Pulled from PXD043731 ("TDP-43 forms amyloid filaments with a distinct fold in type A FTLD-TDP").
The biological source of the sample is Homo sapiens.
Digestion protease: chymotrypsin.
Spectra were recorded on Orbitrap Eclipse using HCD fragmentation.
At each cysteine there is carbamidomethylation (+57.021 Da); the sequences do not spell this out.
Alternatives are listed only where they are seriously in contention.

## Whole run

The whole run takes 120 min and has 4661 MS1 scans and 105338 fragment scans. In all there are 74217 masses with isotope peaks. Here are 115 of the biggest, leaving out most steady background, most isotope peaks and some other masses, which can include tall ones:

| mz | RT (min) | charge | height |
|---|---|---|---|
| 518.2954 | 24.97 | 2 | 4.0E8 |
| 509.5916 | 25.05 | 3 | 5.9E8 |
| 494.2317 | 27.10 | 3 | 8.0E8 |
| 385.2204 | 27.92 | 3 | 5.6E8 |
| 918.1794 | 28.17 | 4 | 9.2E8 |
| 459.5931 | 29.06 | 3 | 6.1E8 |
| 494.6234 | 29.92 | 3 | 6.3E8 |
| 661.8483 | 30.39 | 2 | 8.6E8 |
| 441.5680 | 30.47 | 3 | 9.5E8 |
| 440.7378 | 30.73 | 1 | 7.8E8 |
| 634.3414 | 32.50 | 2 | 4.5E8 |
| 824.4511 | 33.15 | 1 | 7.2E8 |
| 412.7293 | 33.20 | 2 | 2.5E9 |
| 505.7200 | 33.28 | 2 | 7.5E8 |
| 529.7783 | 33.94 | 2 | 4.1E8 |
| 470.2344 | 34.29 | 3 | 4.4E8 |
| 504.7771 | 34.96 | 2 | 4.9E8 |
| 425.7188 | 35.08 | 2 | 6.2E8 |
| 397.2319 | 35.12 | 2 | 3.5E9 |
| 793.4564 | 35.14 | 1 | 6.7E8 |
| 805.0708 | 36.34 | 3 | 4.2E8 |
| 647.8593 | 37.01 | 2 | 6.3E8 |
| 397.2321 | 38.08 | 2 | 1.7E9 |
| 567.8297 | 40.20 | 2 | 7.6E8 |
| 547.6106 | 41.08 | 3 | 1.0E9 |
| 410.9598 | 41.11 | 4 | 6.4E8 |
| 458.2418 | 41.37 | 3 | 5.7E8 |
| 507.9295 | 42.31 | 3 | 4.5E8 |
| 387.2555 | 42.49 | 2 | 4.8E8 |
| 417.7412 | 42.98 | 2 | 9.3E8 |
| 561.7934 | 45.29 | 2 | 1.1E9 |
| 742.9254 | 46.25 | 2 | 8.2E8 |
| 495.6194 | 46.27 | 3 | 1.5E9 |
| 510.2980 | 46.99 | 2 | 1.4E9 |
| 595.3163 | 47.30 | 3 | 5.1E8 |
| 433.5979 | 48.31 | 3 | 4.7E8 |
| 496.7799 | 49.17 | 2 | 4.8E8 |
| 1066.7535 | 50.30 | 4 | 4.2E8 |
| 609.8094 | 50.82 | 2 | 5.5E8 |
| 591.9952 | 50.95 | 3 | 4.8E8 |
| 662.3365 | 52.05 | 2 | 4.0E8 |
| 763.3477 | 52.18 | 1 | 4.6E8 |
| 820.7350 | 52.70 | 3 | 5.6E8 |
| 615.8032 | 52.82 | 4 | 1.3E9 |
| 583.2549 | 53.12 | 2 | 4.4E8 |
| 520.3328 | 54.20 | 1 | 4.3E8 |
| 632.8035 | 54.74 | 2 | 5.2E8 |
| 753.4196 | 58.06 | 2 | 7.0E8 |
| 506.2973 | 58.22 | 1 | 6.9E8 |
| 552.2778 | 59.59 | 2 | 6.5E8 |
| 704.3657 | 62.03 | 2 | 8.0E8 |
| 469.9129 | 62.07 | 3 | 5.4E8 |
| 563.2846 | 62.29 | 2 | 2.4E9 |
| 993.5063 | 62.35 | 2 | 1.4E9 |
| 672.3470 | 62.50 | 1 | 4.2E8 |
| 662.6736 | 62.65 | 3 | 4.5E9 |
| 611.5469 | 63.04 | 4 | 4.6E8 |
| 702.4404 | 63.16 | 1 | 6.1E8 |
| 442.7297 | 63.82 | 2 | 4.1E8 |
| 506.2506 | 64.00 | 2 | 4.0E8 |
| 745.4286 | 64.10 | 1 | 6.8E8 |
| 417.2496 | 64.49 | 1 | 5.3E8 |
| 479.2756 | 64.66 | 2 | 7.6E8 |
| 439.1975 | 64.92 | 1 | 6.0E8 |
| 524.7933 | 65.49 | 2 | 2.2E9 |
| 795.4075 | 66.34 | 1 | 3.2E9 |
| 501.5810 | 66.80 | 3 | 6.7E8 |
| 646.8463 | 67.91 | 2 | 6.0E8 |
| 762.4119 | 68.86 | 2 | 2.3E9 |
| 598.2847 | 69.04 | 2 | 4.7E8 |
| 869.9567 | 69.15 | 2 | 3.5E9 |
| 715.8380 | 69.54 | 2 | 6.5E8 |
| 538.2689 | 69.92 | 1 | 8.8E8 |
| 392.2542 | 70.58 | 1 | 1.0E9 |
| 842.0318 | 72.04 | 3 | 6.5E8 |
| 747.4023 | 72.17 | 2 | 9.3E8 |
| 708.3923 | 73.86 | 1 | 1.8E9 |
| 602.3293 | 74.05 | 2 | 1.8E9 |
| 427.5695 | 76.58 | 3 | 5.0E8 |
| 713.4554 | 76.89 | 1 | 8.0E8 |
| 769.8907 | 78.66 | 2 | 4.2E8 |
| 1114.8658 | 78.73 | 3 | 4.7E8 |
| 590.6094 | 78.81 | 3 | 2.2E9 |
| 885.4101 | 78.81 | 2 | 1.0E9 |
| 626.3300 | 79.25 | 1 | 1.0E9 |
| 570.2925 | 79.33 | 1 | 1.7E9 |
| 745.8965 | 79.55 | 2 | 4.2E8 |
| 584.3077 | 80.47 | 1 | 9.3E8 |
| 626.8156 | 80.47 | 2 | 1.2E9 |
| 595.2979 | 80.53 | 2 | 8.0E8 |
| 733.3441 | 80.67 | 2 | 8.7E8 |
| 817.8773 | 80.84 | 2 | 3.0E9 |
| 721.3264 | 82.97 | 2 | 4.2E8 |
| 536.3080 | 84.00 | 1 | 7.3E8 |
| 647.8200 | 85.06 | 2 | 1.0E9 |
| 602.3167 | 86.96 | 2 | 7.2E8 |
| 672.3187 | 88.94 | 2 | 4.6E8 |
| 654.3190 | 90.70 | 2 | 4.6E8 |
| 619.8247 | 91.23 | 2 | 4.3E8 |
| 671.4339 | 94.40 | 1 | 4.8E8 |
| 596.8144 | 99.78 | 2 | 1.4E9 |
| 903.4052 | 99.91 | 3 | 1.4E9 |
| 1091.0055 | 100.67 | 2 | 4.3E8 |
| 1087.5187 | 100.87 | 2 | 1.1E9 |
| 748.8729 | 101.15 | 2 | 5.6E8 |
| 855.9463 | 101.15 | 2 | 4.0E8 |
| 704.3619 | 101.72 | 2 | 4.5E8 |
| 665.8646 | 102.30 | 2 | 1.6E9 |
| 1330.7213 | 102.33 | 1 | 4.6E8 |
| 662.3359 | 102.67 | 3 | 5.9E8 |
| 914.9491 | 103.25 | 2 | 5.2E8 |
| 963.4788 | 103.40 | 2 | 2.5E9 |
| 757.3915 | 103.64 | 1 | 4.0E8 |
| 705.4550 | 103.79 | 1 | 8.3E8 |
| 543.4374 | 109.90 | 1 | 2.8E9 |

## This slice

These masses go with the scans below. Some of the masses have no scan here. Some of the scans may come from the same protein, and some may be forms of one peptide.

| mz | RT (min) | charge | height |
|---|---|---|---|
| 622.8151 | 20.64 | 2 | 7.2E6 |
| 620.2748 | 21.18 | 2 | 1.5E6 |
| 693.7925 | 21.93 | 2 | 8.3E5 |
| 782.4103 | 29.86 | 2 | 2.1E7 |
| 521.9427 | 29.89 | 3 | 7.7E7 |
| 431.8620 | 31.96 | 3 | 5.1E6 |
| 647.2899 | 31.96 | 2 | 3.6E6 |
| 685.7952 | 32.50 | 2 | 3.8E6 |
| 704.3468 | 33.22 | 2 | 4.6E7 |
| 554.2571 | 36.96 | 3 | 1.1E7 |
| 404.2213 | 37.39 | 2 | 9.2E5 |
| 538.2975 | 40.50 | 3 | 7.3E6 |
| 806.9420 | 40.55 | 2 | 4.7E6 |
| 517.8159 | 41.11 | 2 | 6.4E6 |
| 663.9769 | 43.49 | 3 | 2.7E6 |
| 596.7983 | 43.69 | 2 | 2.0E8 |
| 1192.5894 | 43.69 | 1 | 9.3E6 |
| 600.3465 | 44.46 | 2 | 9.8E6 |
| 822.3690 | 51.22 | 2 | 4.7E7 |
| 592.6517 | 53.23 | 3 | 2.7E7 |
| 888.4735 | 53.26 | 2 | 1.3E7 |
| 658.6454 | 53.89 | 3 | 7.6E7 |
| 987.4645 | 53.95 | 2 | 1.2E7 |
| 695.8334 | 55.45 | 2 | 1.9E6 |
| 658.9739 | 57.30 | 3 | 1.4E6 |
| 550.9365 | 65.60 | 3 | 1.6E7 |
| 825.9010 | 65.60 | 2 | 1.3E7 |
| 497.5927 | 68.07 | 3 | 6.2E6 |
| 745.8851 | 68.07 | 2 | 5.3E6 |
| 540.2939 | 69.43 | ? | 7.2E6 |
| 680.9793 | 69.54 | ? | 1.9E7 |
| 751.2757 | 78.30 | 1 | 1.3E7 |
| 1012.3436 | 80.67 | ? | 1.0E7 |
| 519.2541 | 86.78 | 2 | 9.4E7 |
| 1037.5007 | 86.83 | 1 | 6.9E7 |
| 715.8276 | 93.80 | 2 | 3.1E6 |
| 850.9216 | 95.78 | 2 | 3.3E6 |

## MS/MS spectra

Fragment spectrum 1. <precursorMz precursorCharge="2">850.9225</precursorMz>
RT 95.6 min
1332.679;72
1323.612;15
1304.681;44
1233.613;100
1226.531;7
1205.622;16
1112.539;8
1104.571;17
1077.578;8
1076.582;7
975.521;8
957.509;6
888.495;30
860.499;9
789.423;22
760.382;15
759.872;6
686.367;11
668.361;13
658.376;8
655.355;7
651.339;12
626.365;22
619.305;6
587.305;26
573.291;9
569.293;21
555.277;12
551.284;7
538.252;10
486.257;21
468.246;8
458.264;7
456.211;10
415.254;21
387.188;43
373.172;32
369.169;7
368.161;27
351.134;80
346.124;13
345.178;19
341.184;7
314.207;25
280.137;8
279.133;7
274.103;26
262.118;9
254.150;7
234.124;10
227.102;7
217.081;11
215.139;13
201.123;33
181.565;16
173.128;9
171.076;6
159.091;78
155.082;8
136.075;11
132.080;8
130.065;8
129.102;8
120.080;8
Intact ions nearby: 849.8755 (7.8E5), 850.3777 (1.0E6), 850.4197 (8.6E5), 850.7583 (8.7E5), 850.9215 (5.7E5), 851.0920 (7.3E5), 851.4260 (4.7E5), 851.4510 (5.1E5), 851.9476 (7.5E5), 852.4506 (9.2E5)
Best hit: IRIAGDYVSEEVWY selected as M+1
Probability: 99%
Annotation: 136.075: imm. Y, 159.091: imm. W, 346.124: SEE internal, 368.161: y2, 626.365: b6, 789.423: b7, 860.499: a8, 888.495: b8, 957.509: b9-H2O, 975.521: b9, 1076.582: a10, 1077.578: a10 isotope, 1104.571: b10, 1205.622: a11, 1233.613: b11, 1304.681: a12, 1332.679: b12

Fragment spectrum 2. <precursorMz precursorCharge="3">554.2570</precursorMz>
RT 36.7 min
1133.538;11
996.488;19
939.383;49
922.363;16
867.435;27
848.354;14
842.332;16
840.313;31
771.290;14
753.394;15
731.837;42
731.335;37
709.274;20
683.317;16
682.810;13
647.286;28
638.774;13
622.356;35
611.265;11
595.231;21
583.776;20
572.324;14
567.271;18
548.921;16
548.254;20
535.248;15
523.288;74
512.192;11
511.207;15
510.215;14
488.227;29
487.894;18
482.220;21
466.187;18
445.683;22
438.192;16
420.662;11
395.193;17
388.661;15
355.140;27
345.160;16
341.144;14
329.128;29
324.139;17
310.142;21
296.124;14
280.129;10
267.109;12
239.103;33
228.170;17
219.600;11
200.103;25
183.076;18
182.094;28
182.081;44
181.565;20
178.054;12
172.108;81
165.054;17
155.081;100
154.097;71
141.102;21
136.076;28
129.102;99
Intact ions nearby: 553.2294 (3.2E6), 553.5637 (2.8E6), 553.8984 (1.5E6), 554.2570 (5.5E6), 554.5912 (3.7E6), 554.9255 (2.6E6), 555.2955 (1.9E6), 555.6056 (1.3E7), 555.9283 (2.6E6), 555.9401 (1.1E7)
Best hit: QAPACHENMVKVGGY
Probability: 99%
Annotation: 136.076: imm. Y, 172.108: a2, 182.081: y1, 182.094: b2-H2O, 183.076: b2-NH3, 200.103: b2, 228.170: VK internal, 239.103: y2, 267.109: HE internal, 280.129: b3-NH3, 296.124: y3, 324.139: b6-H2O++, 329.128: PAC internal, 345.160: NMV internal, 388.661: b7-H2O++, 395.193: y4, 445.683: b8-H2O++, 466.187: PACH internal, 487.894: y13+++, 488.227: y13+++ isotope, 510.215: b5-H2O, 512.192: HENM internal, 523.288: y5, 548.254: prec-H2O+++, 567.271: y10++, 595.231: PACHE internal, 622.356: y6, 638.774: y11-NH3++, 647.286: y11++, 682.810: y12++, 683.317: b12++, 709.274: PACHEN internal, 731.335: y13++, 731.837: b14-NH3++, 753.394: y7, 867.435: y8, 996.488: y9, 1133.538: y10

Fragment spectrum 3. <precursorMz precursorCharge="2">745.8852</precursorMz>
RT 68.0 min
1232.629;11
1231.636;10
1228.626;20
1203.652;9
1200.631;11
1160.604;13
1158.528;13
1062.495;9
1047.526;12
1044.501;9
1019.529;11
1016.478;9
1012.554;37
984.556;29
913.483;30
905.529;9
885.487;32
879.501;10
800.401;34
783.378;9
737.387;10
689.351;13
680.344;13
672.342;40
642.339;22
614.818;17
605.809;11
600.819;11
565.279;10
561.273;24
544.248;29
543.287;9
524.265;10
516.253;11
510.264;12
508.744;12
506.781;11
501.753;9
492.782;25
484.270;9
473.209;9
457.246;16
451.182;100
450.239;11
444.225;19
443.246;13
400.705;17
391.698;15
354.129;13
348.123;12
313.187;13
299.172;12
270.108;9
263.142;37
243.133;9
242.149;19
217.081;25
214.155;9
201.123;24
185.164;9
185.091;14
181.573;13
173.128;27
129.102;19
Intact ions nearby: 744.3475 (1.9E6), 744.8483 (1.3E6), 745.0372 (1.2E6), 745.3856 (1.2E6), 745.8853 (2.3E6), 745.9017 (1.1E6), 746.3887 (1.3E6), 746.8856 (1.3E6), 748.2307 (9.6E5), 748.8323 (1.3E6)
Best hit: DRSNAKQIVSEML
Probability: 99%
Annotation: 263.142: y2, 348.123: SEM internal, 391.698: b7-H2O++, 400.705: b7++, 457.246: b8++, 473.209: b4, 506.781: b9++, 516.253: a5, 544.248: b5, 605.809: b11-H2O++, 614.818: b11++, 672.342: b6, 680.344: b12++, 783.378: b7-NH3, 800.401: b7, 885.487: a8, 913.483: b8, 984.556: a9, 1012.554: b9, 1200.631: a11, 1228.626: b11

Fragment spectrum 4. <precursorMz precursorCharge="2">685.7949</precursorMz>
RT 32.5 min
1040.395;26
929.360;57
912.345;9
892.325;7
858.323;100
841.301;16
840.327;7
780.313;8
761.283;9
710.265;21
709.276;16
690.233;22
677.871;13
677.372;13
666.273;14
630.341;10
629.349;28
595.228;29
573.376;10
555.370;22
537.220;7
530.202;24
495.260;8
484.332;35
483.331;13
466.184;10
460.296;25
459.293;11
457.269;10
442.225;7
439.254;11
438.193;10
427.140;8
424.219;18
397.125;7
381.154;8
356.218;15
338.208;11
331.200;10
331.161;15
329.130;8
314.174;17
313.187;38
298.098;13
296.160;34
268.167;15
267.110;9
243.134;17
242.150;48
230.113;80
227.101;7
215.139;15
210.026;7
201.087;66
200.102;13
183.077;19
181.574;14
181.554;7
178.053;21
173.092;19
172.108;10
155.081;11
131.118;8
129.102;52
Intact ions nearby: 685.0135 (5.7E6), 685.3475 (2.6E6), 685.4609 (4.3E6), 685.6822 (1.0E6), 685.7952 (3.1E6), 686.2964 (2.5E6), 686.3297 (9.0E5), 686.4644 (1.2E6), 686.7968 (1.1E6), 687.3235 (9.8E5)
Best hit: EALQAPACHENM
Probability: 99%
Annotation: 173.092: a2, 183.077: b2-H2O, 201.087: b2, 296.160: b3-H2O, 313.187: ALQ internal, 314.174: b3, 329.130: PAC internal, 381.154: HEN internal, 424.219: b4-H2O, 427.140: CHE internal, 442.225: b4, 466.184: PACH internal, 495.260: b5-H2O, 530.202: y4, 595.228: PACHE internal, 690.233: y5, 709.276: PACHEN internal, 841.301: y7-NH3, 858.323: y7, 929.360: y8, 1040.395: y9-NH3

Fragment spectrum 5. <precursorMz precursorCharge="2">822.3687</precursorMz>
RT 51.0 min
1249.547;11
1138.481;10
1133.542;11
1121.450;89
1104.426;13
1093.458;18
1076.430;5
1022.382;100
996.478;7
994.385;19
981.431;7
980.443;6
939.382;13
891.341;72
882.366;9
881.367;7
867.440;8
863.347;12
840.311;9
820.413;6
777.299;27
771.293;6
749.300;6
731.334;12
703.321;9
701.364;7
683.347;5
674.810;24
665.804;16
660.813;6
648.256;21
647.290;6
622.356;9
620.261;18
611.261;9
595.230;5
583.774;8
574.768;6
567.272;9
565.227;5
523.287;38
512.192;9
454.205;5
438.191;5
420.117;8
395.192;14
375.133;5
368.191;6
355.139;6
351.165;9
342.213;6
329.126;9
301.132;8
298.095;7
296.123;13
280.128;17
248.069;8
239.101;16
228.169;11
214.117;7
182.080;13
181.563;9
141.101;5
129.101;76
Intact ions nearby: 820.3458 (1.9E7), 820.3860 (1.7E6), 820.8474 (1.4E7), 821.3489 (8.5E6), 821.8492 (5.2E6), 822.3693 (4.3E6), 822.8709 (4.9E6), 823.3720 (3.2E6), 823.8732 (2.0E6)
Against scan 2, this peptide measures about 17.03 Da lighter. The peaks in common include that scan's y5, y6, y8, y9, y10, y10++, y11++ and y13++. Shifted by that mass, divided by the ion's charge: scan 2's b12++ to 674.810.
Best hit: [Gln->pyro-Glu]-QAPACHENMVKVGGY
Probability: 99%
Annotation: 182.080: y1, 214.117: VGG internal, 228.169: VK internal, 239.101: y2, 280.128: b3, 296.123: y3, 298.095: CH internal, 329.126: PAC internal, 342.213: KVGG internal, 351.165: b4, 375.133: ENM internal, 395.192: y4, 512.192: HENM internal, 523.287: y5, 567.272: y10++, 595.230: PACHE internal, 620.261: a6, 622.356: y6, 647.290: y11++, 648.256: b6, 665.804: b12-H2O++, 674.810: b12++, 703.321: b13++, 731.334: y13++, 749.300: a7, 777.299: b7, 863.347: a8, 867.440: y8, 891.341: b8, 994.385: a9, 996.478: y9, 1022.382: b9, 1093.458: a10, 1104.426: b10-NH3, 1121.450: b10, 1133.542: y10, 1249.547: b11

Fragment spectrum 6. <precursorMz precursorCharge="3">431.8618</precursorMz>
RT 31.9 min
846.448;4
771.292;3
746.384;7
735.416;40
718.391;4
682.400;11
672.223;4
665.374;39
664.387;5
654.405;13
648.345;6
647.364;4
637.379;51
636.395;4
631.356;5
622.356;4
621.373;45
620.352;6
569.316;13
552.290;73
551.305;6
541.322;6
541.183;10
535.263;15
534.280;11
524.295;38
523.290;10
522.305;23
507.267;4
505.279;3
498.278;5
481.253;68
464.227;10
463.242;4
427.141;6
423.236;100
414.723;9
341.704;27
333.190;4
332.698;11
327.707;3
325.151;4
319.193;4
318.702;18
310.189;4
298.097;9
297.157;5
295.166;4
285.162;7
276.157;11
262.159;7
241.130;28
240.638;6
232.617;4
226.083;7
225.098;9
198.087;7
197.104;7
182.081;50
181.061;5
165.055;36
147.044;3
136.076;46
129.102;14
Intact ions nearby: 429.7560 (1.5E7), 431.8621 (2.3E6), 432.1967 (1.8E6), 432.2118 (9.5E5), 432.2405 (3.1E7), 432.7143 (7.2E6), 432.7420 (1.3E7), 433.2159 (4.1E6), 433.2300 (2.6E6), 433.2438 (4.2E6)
Against scan 2, the neutral mass is about 367.19 Da lighter. Shared peaks include scan 2's y1, y5 and y6.
Best hit: CHENMVKVGGY
Probability: 90%
Annotation: 136.076: imm. Y, 182.081: y1, 298.097: b2, 427.141: b3, 523.290: y5, 541.183: b4, 622.356: y6, 672.223: b5, 771.292: b6

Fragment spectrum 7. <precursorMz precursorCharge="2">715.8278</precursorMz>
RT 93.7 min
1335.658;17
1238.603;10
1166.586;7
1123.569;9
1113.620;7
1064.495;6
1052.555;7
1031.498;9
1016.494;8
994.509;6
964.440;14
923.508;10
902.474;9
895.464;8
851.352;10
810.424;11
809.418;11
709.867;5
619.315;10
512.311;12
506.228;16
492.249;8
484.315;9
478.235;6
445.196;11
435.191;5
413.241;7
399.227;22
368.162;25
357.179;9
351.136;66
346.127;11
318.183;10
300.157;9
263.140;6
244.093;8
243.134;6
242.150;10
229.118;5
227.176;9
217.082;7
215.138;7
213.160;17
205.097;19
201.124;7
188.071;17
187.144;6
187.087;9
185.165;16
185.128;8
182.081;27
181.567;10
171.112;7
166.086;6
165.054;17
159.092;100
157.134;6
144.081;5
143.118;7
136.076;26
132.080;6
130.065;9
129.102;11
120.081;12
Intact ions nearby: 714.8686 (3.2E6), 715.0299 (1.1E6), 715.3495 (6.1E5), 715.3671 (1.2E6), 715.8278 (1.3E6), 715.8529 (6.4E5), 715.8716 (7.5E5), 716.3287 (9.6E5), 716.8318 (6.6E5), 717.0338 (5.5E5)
Best hit: IAGDYVSEEVWY
Probability: 99%
Annotation: 136.076: imm. Y, 157.134: a2, 159.092: imm. W, 182.081: y1, 185.128: b2, 242.150: b3, 244.093: AGD internal, 346.127: SEE internal, 357.179: b4, 368.162: y2, 435.191: GDYV internal, 445.196: VSEE internal, 619.315: b6, 964.440: b9

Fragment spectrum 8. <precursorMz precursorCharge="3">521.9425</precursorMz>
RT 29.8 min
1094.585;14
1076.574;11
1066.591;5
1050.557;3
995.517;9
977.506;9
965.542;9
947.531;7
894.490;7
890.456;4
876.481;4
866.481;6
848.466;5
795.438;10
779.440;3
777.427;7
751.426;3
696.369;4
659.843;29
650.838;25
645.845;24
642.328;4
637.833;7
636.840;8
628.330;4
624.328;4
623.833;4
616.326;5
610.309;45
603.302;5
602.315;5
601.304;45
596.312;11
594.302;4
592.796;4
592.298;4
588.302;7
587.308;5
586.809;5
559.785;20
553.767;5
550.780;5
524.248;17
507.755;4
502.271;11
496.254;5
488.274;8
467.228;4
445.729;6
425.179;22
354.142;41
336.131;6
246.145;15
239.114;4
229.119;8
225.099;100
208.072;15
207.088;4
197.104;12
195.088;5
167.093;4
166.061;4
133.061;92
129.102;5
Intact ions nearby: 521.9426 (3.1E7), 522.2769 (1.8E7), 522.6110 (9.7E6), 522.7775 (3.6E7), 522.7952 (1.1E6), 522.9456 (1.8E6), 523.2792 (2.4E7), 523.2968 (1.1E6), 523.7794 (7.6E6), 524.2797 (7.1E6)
Best hit: SHEAVKTHIDTVIN
Probability: 99%
Annotation: 133.061: y1, 197.104: a2, 207.088: b2-H2O, 225.099: b2, 229.119: y2-NH3, 239.114: TH internal, 246.145: y2, 336.131: b3-H2O, 354.142: b3, 425.179: b4, 445.729: b8++, 467.228: THID internal, 496.254: a5, 502.271: b9++, 524.248: b5, 550.780: b10-H2O++, 559.785: b10++, 601.304: b11-H2O++, 610.309: b11++, 650.838: b12-H2O++, 659.843: b12++, 890.456: b8

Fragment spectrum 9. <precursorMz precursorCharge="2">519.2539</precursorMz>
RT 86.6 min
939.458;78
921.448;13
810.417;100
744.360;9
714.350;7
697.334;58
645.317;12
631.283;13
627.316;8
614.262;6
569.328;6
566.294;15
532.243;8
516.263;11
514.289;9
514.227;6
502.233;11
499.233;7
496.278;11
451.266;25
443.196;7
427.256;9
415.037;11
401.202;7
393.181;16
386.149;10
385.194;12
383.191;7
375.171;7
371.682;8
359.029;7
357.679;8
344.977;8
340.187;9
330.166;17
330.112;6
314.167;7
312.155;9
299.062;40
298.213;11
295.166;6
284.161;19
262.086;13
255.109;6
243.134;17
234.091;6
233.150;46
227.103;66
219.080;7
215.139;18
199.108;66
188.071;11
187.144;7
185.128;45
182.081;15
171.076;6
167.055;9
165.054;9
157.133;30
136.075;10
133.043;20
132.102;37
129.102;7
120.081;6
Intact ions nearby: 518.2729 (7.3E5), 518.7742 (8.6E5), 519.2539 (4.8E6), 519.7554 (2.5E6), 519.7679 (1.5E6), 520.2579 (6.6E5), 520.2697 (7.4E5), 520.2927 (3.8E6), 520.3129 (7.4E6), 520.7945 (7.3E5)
Best hit: LALESMCTL
Probability: 99%
Annotation: 132.102: y1, 133.043: imm. C(cam), 157.133: a2, 185.128: b2, 215.139: y2-H2O, 233.150: y2, 298.213: b3, 312.155: LES-H2O internal, 330.166: LES internal, 375.171: y3-H2O, 393.181: y3, 401.202: ALES internal, 427.256: b4, 496.278: b5-H2O, 514.289: b5, 627.316: b6-H2O

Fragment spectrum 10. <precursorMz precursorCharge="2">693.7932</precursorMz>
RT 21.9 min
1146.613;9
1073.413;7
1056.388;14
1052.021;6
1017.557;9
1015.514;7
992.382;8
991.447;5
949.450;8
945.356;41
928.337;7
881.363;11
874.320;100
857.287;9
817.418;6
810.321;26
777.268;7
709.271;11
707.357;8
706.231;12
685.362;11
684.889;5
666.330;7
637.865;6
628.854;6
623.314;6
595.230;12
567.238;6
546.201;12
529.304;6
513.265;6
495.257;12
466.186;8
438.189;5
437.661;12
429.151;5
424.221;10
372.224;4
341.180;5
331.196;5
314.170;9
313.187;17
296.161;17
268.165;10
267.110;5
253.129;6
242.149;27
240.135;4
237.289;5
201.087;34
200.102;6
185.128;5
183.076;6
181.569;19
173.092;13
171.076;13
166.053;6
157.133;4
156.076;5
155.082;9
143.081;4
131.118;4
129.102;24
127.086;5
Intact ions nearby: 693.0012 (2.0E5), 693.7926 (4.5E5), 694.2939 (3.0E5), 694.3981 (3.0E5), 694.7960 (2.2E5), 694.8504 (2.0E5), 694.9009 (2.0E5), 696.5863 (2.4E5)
Relative to scan 4, this peptide measures about 16.00 Da heavier. Recurring here: scan 4's b2 and b3. Shifted by that mass: scan 4's y4 to 546.201, y5 to 706.231, y7 to 874.320, y8 to 945.356.
Best hit: EALQAPACHENM[Oxidation]
Probability: 99%
Annotation: 157.133: AL-CO internal, 166.053: y1, 173.092: a2, 183.076: b2-H2O, 185.128: AL internal, 200.102: QA internal, 201.087: b2, 240.135: APA internal, 242.149: LQ internal, 267.110: HE internal, 296.161: b3-H2O, 313.187: ALQ internal, 314.170: b3, 424.221: b4-H2O, 429.151: y7-NH3++, 437.661: y7++, 466.186: PACH internal, 495.257: b5-H2O, 513.265: b5, 546.201: y4, 595.230: PACHE internal, 706.231: y5, 709.271: PACHEN internal, 777.268: y6, 810.321: y7-CH4SO, 857.287: y7-NH3, 874.320: y7, 881.363: y8-CH4SO, 928.337: y8-NH3, 945.356: y8, 1056.388: y9-NH3, 1073.413: y9

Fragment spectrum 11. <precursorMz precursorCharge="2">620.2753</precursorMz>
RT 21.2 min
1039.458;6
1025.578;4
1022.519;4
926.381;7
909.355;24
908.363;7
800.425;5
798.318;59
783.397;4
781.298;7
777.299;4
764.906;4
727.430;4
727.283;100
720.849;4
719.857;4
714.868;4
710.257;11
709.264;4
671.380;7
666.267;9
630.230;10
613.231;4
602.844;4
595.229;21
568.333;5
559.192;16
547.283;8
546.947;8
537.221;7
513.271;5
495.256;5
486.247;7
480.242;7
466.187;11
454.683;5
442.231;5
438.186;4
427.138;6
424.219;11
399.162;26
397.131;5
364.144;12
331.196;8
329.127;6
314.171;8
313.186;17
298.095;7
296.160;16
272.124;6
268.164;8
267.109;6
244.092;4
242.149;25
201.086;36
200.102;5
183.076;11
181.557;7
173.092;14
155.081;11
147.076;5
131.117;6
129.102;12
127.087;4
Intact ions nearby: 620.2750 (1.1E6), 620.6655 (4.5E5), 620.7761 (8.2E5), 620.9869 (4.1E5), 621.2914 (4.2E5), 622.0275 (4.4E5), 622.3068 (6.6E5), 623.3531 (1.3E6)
Relative to scan 4, this peptide measures about 131.04 Da lighter. Shared peaks include scan 4's b2, b3 and b4. Shifted by that mass: scan 4's y4 to 399.162 (y3 here), y5 to 559.192 (y4 here), y7 to 727.283 (y6 here), y8 to 798.318 (y7 here).
Best hit: EALQAPACHEN
Probability: 99%
Annotation: 173.092: a2, 183.076: b2-H2O, 200.102: QA internal, 201.086: b2, 242.149: LQ internal, 244.092: y2-H2O, 267.109: HE internal, 296.160: b3-H2O, 298.095: CH internal, 313.186: ALQ internal, 314.171: b3, 329.127: PAC internal, 364.144: y6++, 399.162: y3, 424.219: b4-H2O, 427.138: CHE internal, 442.231: b4, 454.683: y8-H2O++, 466.187: PACH internal, 495.256: b5-H2O, 513.271: b5, 559.192: y4, 595.229: PACHE internal, 630.230: y5, 709.264: y6-H2O, 710.257: y6-NH3, 727.283: y6, 781.298: y7-NH3, 798.318: y7, 908.363: y8-H2O, 909.355: y8-NH3, 926.381: y8, 1039.458: y9

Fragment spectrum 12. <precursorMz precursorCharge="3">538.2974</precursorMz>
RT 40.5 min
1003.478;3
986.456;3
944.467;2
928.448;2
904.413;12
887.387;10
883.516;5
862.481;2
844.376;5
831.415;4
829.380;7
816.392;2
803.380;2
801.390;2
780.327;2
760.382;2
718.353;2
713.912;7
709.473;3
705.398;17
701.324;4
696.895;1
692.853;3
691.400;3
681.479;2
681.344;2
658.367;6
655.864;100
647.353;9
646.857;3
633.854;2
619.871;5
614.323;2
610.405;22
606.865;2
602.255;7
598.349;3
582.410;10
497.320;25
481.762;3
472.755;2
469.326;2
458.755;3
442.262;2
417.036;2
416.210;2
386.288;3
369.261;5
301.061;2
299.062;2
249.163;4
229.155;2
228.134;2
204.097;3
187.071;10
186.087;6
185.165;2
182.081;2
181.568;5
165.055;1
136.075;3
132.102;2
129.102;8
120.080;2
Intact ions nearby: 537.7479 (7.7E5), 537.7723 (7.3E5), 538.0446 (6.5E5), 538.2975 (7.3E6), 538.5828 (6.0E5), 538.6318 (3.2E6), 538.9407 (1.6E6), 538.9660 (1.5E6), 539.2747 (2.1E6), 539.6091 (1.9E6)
Best hit: RVLQIVTNRDDVQG
Probability: 99%
Annotation: 120.080: b2-NH3++, 186.087: y2-H2O, 187.071: y2-NH3, 204.097: y2, 228.134: VQ internal, 249.163: b4++, 369.261: b3, 469.326: a4, 497.320: b4, 582.410: a5, 598.349: b10++, 610.405: b5, 646.857: b11-H2O++, 647.353: b11-NH3++, 655.864: b11++, 681.479: a6, 705.398: b12++, 709.473: b6, 887.387: y8-NH3, 904.413: y8, 986.456: y9-NH3, 1003.478: y9

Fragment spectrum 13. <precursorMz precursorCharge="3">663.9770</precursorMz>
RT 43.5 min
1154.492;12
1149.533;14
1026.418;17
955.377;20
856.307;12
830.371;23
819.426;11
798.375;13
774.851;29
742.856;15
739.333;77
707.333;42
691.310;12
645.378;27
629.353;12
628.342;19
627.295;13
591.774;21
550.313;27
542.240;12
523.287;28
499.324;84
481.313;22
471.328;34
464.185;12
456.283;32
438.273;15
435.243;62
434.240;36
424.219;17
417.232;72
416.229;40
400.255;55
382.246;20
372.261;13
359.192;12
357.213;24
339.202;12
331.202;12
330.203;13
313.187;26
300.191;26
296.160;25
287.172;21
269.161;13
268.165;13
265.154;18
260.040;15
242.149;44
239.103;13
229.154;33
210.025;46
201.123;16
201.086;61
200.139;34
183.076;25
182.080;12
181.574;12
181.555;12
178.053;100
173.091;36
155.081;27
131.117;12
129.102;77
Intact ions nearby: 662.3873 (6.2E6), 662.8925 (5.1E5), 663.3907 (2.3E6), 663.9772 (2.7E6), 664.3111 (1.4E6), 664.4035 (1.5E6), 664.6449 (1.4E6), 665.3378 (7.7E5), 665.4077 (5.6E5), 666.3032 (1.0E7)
Compared with scan 10, the neutral mass is about 603.34 Da heavier. Recurring here: that scan's b2. Shifted by that mass, divided by the ion's charge: that scan's y4 to 1149.533 (y10 here), y7++ to 739.333 (y13++ here).
Best hit: EALQAPACHENM[Oxidation]VKVGGY
Probability: 90%
Annotation: 173.091: a2, 182.080: y1, 183.076: b2-H2O, 201.086: b2, 239.103: y2, 296.160: b3-H2O, 313.187: ALQ internal, 424.219: b4-H2O, 523.287: y5, 707.333: y13-CH4SO++, 739.333: y13++, 742.856: y14-CH4SO++, 774.851: y14++, 798.375: b14++, 830.371: y15-NH3++, 1149.533: y10

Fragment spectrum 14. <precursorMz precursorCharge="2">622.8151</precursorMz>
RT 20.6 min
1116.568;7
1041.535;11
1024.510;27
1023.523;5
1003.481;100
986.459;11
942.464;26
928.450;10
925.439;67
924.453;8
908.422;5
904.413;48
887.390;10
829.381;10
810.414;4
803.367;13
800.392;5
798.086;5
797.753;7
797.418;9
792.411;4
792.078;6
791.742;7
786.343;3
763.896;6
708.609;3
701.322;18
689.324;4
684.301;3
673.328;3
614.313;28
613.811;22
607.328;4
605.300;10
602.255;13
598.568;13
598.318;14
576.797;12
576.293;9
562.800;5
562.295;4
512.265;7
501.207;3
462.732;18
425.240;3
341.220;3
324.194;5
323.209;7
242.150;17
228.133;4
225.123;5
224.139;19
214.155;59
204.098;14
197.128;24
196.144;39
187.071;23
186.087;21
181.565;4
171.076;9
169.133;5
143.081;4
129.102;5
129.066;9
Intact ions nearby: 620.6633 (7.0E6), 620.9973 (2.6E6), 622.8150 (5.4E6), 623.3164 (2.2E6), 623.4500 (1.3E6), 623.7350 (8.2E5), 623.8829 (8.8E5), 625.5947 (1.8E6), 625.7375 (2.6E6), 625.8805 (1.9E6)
Relative to scan 12, the neutral mass is about 368.25 Da lighter. Shared peaks include that scan's y2, y8 and y9. Shifted by that mass: that scan's b5 to 242.150 (b2 here), b6 to 341.220 (b3 here).
Best hit: QIVTNRDDVQG
Probability: 99%
Annotation: 186.087: y2-H2O, 187.071: y2-NH3, 204.098: y2, 214.155: a2, 224.139: b2-H2O, 225.123: b2-NH3, 228.133: VQ internal, 242.150: b2, 323.209: b3-H2O, 324.194: b3-NH3, 341.220: b3, 425.240: b4-NH3, 462.732: b8-H2O++, 501.207: NRDD internal, 512.265: b9-H2O++, 576.293: b10-H2O++, 576.797: b10-H2O++ isotope, 613.811: prec-H2O++, 614.313: prec-H2O++ isotope, 689.324: y6, 786.343: y7-NH3, 803.367: y7, 810.414: b7-NH3, 887.390: y8-NH3, 904.413: y8, 924.453: b8-H2O, 925.439: b8-NH3, 942.464: b8, 986.459: y9-NH3, 1003.481: y9, 1023.523: b9-H2O, 1024.510: b9-NH3, 1041.535: b9, 1116.568: y10

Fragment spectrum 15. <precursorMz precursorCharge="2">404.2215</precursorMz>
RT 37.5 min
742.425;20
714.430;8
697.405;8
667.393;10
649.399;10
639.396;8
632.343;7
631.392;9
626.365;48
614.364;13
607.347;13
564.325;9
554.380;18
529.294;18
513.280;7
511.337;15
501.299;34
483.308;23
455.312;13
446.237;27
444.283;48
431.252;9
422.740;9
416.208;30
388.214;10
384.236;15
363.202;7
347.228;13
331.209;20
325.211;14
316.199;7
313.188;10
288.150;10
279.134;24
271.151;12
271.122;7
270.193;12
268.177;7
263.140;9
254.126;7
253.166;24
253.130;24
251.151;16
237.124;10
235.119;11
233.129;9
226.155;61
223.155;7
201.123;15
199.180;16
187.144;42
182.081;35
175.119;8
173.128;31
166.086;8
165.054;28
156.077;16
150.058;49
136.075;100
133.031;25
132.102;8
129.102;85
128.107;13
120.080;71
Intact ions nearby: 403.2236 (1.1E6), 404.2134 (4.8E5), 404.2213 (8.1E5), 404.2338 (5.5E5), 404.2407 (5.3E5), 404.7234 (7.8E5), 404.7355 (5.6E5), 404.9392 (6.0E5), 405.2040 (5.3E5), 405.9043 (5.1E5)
Best hit: IRIAGDY
Probability: 85%
Also possible: another sequence or form (prob. 15%)
Annotation: 136.075: imm. Y, 182.081: y1, 253.166: b2-NH3, 270.193: b2, 511.337: b5, 626.365: b6

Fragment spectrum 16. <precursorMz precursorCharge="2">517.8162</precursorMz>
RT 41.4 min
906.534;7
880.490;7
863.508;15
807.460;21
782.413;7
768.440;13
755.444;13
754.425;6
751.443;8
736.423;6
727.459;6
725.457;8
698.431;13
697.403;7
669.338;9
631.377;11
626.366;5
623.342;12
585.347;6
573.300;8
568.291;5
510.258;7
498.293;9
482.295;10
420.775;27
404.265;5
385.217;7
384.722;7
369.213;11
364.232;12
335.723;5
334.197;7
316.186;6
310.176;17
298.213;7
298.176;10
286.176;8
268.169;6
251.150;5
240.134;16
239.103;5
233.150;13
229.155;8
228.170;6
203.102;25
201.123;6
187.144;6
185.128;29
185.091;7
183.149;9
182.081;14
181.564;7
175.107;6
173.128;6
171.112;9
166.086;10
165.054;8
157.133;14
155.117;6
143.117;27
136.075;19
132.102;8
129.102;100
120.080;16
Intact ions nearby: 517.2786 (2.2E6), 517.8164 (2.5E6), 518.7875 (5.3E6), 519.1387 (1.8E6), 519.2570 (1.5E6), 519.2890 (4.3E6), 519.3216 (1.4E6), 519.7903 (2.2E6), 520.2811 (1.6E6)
Best hit: KVAILAEKY
Probability: 99%
Annotation: 136.075: imm. Y, 182.081: y1, 228.170: b2, 310.176: y2, 510.258: y4, 623.342: y5, 725.457: b7, 736.423: y6, 807.460: y7, 906.534: y8

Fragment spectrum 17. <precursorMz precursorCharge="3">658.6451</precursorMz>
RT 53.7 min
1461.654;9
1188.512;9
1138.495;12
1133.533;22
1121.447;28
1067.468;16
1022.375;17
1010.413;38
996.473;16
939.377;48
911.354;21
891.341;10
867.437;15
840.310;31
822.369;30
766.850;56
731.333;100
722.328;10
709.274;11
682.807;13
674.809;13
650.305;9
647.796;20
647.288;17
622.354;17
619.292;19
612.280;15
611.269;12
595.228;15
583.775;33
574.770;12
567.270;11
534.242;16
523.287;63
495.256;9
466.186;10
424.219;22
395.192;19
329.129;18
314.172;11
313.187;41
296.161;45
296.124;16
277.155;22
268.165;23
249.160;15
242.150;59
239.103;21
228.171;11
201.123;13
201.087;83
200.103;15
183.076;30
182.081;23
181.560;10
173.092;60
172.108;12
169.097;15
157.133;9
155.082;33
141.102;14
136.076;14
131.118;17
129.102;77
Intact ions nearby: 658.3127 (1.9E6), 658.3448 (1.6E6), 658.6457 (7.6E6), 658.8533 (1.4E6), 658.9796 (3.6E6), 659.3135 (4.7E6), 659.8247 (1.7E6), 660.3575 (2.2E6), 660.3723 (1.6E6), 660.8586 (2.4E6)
Compared with scan 13, this peptide measures about 16.00 Da lighter. Recurring here: scan 13's b2, y1, y2 and y5. Moved by the same mass, divided by the ion's charge: that scan's y10 to 1133.533, y13++ to 731.333, y14++ to 766.850.
Best hit: EALQAPACHENMVKVGGY
Probability: 99%
Annotation: 136.076: imm. Y, 141.102: AP-CO internal, 169.097: AP internal, 172.108: QA-CO internal, 173.092: a2, 182.081: y1, 183.076: b2-H2O, 200.103: QA internal, 201.087: b2, 228.171: VK internal, 239.103: y2, 242.150: LQ internal, 296.124: y3, 296.161: b3-H2O, 313.187: ALQ internal, 314.172: b3, 329.129: PAC internal, 395.192: y4, 424.219: b4-H2O, 466.186: PACH internal, 495.256: b5-H2O, 523.287: y5, 567.270: y10++, 595.228: PACHE internal, 611.269: b11++, 622.354: y6, 647.288: y11++, 682.807: y12++, 709.274: PACHEN internal, 722.328: y13-H2O++, 731.333: y13++, 766.850: y14++, 822.369: y15-NH3++, 867.437: y8, 996.473: y9, 1133.533: y10, 1461.654: y13

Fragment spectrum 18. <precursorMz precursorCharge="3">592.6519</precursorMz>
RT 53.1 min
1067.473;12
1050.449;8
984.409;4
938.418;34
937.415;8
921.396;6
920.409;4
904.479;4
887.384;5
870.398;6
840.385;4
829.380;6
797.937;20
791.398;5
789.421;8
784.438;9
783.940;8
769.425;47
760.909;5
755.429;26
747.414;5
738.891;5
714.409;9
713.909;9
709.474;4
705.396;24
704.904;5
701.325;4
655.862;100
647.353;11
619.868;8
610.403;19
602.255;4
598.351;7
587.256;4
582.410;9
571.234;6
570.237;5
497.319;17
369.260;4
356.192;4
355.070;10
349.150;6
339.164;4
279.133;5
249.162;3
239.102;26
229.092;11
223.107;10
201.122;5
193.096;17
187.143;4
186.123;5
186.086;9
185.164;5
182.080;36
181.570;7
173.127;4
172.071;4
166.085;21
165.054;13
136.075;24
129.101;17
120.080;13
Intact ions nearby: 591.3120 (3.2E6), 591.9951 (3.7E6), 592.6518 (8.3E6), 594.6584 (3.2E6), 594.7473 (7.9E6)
Relative to scan 12, this peptide measures about 163.06 Da heavier. The peaks in common include scan 12's b3, b4, b4++, b5, b6, b10++, b11++ and b12++. Shifted by that mass: that scan's y8 to 1067.473 (y9 here).
Best hit: RVLQIVTNRDDVQGY
Probability: 99%
Annotation: 120.080: b2-NH3++, 136.075: imm. Y, 173.127: VT-CO internal, 182.080: y1, 186.086: QG internal, 201.122: VT internal, 239.102: y2, 249.162: b4++, 349.150: y3-H2O, 369.260: b3, 497.319: b4, 582.410: a5, 598.351: b10++, 610.403: b5, 647.353: b11-NH3++, 655.862: b11++, 705.396: b12++, 709.474: b6, 760.909: b13-NH3++, 769.425: b13++, 789.421: b14-NH3++, 797.937: b14++, 1050.449: y9-NH3, 1067.473: y9

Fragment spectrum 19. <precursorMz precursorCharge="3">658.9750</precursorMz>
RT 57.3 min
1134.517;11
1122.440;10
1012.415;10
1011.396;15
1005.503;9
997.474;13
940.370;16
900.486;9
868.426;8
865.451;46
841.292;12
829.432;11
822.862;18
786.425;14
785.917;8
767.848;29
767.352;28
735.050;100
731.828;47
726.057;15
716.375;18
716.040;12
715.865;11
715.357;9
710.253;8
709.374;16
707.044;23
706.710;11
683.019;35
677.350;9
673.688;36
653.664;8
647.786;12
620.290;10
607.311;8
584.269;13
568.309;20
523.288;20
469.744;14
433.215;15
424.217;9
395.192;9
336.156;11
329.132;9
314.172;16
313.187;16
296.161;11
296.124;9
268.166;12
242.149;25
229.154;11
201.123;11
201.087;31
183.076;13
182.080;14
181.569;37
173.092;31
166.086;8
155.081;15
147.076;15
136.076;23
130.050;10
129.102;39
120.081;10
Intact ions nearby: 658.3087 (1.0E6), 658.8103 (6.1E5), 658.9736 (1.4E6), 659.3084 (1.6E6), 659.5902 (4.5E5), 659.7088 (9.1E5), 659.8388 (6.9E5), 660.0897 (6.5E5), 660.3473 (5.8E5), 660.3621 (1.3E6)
Relative to scan 17, this peptide measures about 0.99 Da heavier. The peaks in common include scan 17's b2, b3, y1, y3, y4 and y5. Moved by the same mass, divided by the ion's charge: that scan's y8 to 868.426, y9 to 997.474, y10 to 1134.517, y11++ to 647.786, y13++ to 731.828.
Best hit: EALQAPACHEN[Deamidated]MVKVGGY
Probability: 95%
Annotation: 136.076: imm. Y, 173.092: a2, 182.080: y1, 183.076: b2-H2O, 201.087: b2, 296.124: y3, 296.161: b3-H2O, 313.187: ALQ internal, 314.172: b3, 395.192: y4, 424.217: b4-H2O, 523.288: y5, 647.786: y11++, 710.253: PACHEN[Deamidated] internal, 731.828: y13++, 767.352: y14++, 767.848: y14++ isotope, 822.862: y15-NH3++, 868.426: y8, 997.474: y9, 1134.517: y10

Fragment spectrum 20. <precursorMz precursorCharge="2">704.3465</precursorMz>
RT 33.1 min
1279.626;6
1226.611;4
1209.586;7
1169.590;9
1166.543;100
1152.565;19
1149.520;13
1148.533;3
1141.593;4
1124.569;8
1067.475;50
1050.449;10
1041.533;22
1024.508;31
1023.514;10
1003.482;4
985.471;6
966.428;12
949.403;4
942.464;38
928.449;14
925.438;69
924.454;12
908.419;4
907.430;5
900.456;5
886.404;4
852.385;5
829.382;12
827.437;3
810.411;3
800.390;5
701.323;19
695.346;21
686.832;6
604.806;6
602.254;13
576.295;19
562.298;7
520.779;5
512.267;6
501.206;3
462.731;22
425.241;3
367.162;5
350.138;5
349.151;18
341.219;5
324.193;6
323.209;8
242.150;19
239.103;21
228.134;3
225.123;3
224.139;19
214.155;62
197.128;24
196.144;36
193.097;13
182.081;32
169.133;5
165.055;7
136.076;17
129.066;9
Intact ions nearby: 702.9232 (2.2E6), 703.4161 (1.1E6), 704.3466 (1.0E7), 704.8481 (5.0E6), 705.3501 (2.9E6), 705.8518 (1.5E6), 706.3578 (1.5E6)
Compared with scan 14, the neutral mass is about 163.06 Da heavier. Shared peaks include scan 14's b2, b3, b8 and b9. Shifted by that mass: that scan's y2 to 367.162 (y3 here), y6 to 852.385 (y7 here), y7 to 966.428 (y8 here), y8 to 1067.475 (y9 here), y9 to 1166.543 (y10 here).
Best hit: QIVTNRDDVQGY
Probability: 99%
Annotation: 136.076: imm. Y, 182.081: y1, 214.155: a2, 224.139: b2-H2O, 225.123: b2-NH3, 228.134: VQ internal, 239.103: y2, 242.150: b2, 323.209: b3-H2O, 324.193: b3-NH3, 341.219: b3, 349.151: y3-H2O, 350.138: y3-NH3, 367.162: y3, 425.241: b4-NH3, 462.731: b8-H2O++, 501.206: NRDD internal, 512.267: b9-H2O++, 576.295: b10-H2O++, 604.806: b11-H2O++, 695.346: prec-H2O++, 810.411: b7-NH3, 827.437: b7, 852.385: y7, 924.454: b8-H2O, 925.438: b8-NH3, 942.464: b8, 949.403: y8-NH3, 966.428: y8, 1023.514: b9-H2O, 1024.508: b9-NH3, 1041.533: b9, 1050.449: y9-NH3, 1067.475: y9, 1141.593: a10, 1148.533: y10-H2O, 1149.520: y10-NH3, 1152.565: b10-NH3, 1166.543: y10, 1169.590: b10, 1209.586: b11-NH3, 1226.611: b11, 1279.626: y11

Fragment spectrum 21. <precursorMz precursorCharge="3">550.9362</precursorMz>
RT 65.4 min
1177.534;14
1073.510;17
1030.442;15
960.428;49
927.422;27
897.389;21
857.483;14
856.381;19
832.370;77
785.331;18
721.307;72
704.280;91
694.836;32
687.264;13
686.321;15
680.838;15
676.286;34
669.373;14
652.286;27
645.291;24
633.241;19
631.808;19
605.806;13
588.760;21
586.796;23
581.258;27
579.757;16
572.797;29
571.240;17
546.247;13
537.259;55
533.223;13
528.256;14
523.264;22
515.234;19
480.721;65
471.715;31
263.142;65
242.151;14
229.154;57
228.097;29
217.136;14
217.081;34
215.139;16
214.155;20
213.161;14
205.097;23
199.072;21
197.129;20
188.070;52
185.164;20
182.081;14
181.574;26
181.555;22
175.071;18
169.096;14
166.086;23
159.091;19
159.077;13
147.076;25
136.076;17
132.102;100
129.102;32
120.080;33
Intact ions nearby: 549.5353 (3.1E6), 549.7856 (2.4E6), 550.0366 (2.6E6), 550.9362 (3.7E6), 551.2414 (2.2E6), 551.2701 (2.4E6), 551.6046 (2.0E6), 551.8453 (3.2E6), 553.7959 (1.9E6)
Relative to scan 3, this peptide measures about 160.03 Da heavier. The peaks in common include scan 3's y2. Moved by the same mass, divided by the ion's charge: scan 3's b4 to 633.241 (b5 here), b5 to 704.280 (b6 here), b6 to 832.370 (b7 here), b7 to 960.428 (b8 here), b7++ to 480.721 (b8++ here).
Best hit: CDRSNAKQIVSEML
Probability: 99%
Annotation: 132.102: y1, 263.142: y2, 471.715: b8-H2O++, 480.721: b8++, 528.256: b9-H2O++, 537.259: b9++, 586.796: b10++, 633.241: b5, 676.286: a6, 686.321: b12-NH3++, 694.836: b12++, 704.280: b6, 832.370: b7, 960.428: b8, 1073.510: b9

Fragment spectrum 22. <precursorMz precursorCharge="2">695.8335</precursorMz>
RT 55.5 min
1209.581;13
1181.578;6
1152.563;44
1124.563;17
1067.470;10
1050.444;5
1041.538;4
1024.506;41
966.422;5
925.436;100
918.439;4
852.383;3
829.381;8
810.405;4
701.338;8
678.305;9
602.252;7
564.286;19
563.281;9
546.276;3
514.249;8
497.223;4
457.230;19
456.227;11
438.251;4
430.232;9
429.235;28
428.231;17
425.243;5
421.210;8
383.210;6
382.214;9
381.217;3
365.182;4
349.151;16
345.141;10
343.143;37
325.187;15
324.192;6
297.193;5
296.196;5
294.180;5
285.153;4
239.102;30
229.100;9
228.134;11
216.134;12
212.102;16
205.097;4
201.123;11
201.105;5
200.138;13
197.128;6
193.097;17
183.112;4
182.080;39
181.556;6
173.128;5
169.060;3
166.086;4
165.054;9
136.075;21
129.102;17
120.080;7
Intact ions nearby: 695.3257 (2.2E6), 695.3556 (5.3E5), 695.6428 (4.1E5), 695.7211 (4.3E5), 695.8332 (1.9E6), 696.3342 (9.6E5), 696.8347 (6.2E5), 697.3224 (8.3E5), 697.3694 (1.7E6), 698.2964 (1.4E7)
Relative to scan 20, this peptide measures about 17.03 Da lighter. Shared peaks include that scan's y1, y2, y7, y8 and y9. Shifted by that mass: that scan's b3 to 324.192, b7 to 810.405, b8 to 925.436, b9 to 1024.506, b10 to 1152.563.
Best hit: [Gln->pyro-Glu]-QIVTNRDDVQGY
Probability: 99%
Annotation: 136.075: imm. Y, 173.128: VT-CO internal, 182.080: y1, 183.112: VT-H2O internal, 197.128: a2, 200.138: VQ-CO internal, 201.123: VT internal, 228.134: VQ internal, 239.102: y2, 285.153: VQG internal, 296.196: a3, 324.192: b3, 349.151: y3-H2O, 425.243: b4, 810.405: b7, 852.383: y7, 925.436: b8, 966.422: y8, 1024.506: b9, 1050.444: y9-NH3, 1067.470: y9, 1124.563: a10, 1152.563: b10, 1209.581: b11

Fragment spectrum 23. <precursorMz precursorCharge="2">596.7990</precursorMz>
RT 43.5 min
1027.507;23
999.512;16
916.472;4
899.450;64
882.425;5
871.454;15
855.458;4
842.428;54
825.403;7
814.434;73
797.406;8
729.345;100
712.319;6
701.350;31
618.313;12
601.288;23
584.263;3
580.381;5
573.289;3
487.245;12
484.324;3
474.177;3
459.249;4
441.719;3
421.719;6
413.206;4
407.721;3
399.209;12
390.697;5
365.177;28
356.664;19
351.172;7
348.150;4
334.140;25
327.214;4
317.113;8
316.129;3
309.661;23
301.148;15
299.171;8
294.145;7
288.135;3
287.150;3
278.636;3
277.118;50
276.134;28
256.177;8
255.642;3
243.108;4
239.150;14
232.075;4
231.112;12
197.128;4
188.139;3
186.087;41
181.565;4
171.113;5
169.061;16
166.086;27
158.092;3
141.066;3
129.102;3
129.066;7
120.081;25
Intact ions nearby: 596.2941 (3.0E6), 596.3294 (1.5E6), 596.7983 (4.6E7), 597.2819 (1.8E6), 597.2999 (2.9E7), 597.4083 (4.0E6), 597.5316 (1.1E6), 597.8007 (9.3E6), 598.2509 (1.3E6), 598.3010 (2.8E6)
Best hit: VRACNQLGQF
Probability: 99%
Annotation: 120.081: imm. F, 158.092: GQ-CO internal, 166.086: y1, 171.113: LG internal, 186.087: GQ internal, 232.075: AC internal, 239.150: b2-NH3, 243.108: NQ internal, 256.177: b2, 276.134: y2-H2O, 277.118: y2-NH3, 294.145: y2, 299.171: QLG internal, 301.148: b5++, 327.214: b3, 334.140: y3-NH3, 356.664: b6-NH3++, 365.177: b6++, 413.206: b7-NH3++, 421.719: b7++, 441.719: b8-NH3++, 459.249: a4, 474.177: ACNQ internal, 487.245: b4, 573.289: a5, 584.263: b5-NH3, 601.288: b5, 701.350: a6, 712.319: b6-NH3, 729.345: b6, 814.434: a7, 825.403: b7-NH3, 842.428: b7, 871.454: a8, 882.425: b8-NH3, 899.450: b8, 999.512: a9, 1027.507: b9

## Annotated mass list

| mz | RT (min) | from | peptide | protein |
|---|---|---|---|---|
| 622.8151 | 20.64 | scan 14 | QIVTNRDDVQG | AP2A1 |
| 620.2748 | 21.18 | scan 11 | EALQAPACHEN | AP2A1 (or a close relative) |
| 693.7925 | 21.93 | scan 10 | EALQAPACHENM[Oxidation] | AP2A1 |
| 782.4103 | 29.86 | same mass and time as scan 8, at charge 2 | SHEAVKTHIDTVIN | AP2A1 |
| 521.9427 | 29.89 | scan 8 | SHEAVKTHIDTVIN | AP2A1 |
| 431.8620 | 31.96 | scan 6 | CHENMVKVGGY | AP2A1 |
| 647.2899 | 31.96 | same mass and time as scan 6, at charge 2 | CHENMVKVGGY | AP2A1 |
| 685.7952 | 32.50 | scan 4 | EALQAPACHENM | AP2A1 |
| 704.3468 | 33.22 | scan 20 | QIVTNRDDVQGY | AP2A1 |
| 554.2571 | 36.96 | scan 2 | QAPACHENMVKVGGY | AP2A1 |
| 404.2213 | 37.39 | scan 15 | IRIAGDY | AP2A1 (or a close relative) |
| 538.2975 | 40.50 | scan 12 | RVLQIVTNRDDVQG | AP2A1 |
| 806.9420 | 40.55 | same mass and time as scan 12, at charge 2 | RVLQIVTNRDDVQG | AP2A1 |
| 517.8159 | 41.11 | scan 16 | KVAILAEKY | AP2A1 (or a close relative) |
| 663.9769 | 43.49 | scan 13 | EALQAPACHENM[Oxidation]VKVGGY | AP2A1 |
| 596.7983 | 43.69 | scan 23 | VRACNQLGQF | AP2A1 (or a close relative) |
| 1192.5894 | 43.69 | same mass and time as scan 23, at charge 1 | VRACNQLGQF | AP2A1 (or a close relative) |
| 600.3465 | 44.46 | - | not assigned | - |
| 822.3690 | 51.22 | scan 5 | [Gln->pyro-Glu]-QAPACHENMVKVGGY | AP2A1 |
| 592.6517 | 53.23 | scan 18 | RVLQIVTNRDDVQGY | AP2A1 |
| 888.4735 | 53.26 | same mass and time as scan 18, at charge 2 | RVLQIVTNRDDVQGY | AP2A1 |
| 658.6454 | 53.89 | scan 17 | EALQAPACHENMVKVGGY | AP2A1 |
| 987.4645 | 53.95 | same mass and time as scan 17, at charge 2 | EALQAPACHENMVKVGGY | AP2A1 |
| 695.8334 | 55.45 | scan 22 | [Gln->pyro-Glu]-QIVTNRDDVQGY | AP2A1 |
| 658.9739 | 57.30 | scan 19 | EALQAPACHEN[Deamidated]MVKVGGY | AP2A1 |
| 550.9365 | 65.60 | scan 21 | CDRSNAKQIVSEML | AP2A1 |
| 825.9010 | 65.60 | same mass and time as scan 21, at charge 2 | CDRSNAKQIVSEML | AP2A1 |
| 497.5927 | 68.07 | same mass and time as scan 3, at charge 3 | DRSNAKQIVSEML | AP2A1 |
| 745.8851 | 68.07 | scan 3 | DRSNAKQIVSEML | AP2A1 |
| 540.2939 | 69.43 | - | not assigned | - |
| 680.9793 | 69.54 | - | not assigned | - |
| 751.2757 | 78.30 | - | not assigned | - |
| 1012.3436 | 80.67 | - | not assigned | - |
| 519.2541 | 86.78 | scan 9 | LALESMCTL | AP2A1 (or a close relative) |
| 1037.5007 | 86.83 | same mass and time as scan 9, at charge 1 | LALESMCTL | AP2A1 (or a close relative) |
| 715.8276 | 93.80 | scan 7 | IAGDYVSEEVWY | AP2A1 (or a close relative) |
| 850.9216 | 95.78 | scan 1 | IRIAGDYVSEEVWY selected as M+1 | AP2A1 (or a close relative) |

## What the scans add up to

- Scans 1, 2, 3, 4, 5, 6, 7, 8, 9, 10, 11, 12, 13, 14, 15, 16, 17, 18, 19, 20, 21, 22 and 23: 18 peptides of AP-2 complex subunit alpha-1 (AP2A1, O95782). These scans cover residues 328-337, 348-356, 362-375, 397-410, 427-435, 450-478 and 485-502 of its 977 residues. 7 of the peptides could also come from a close relative.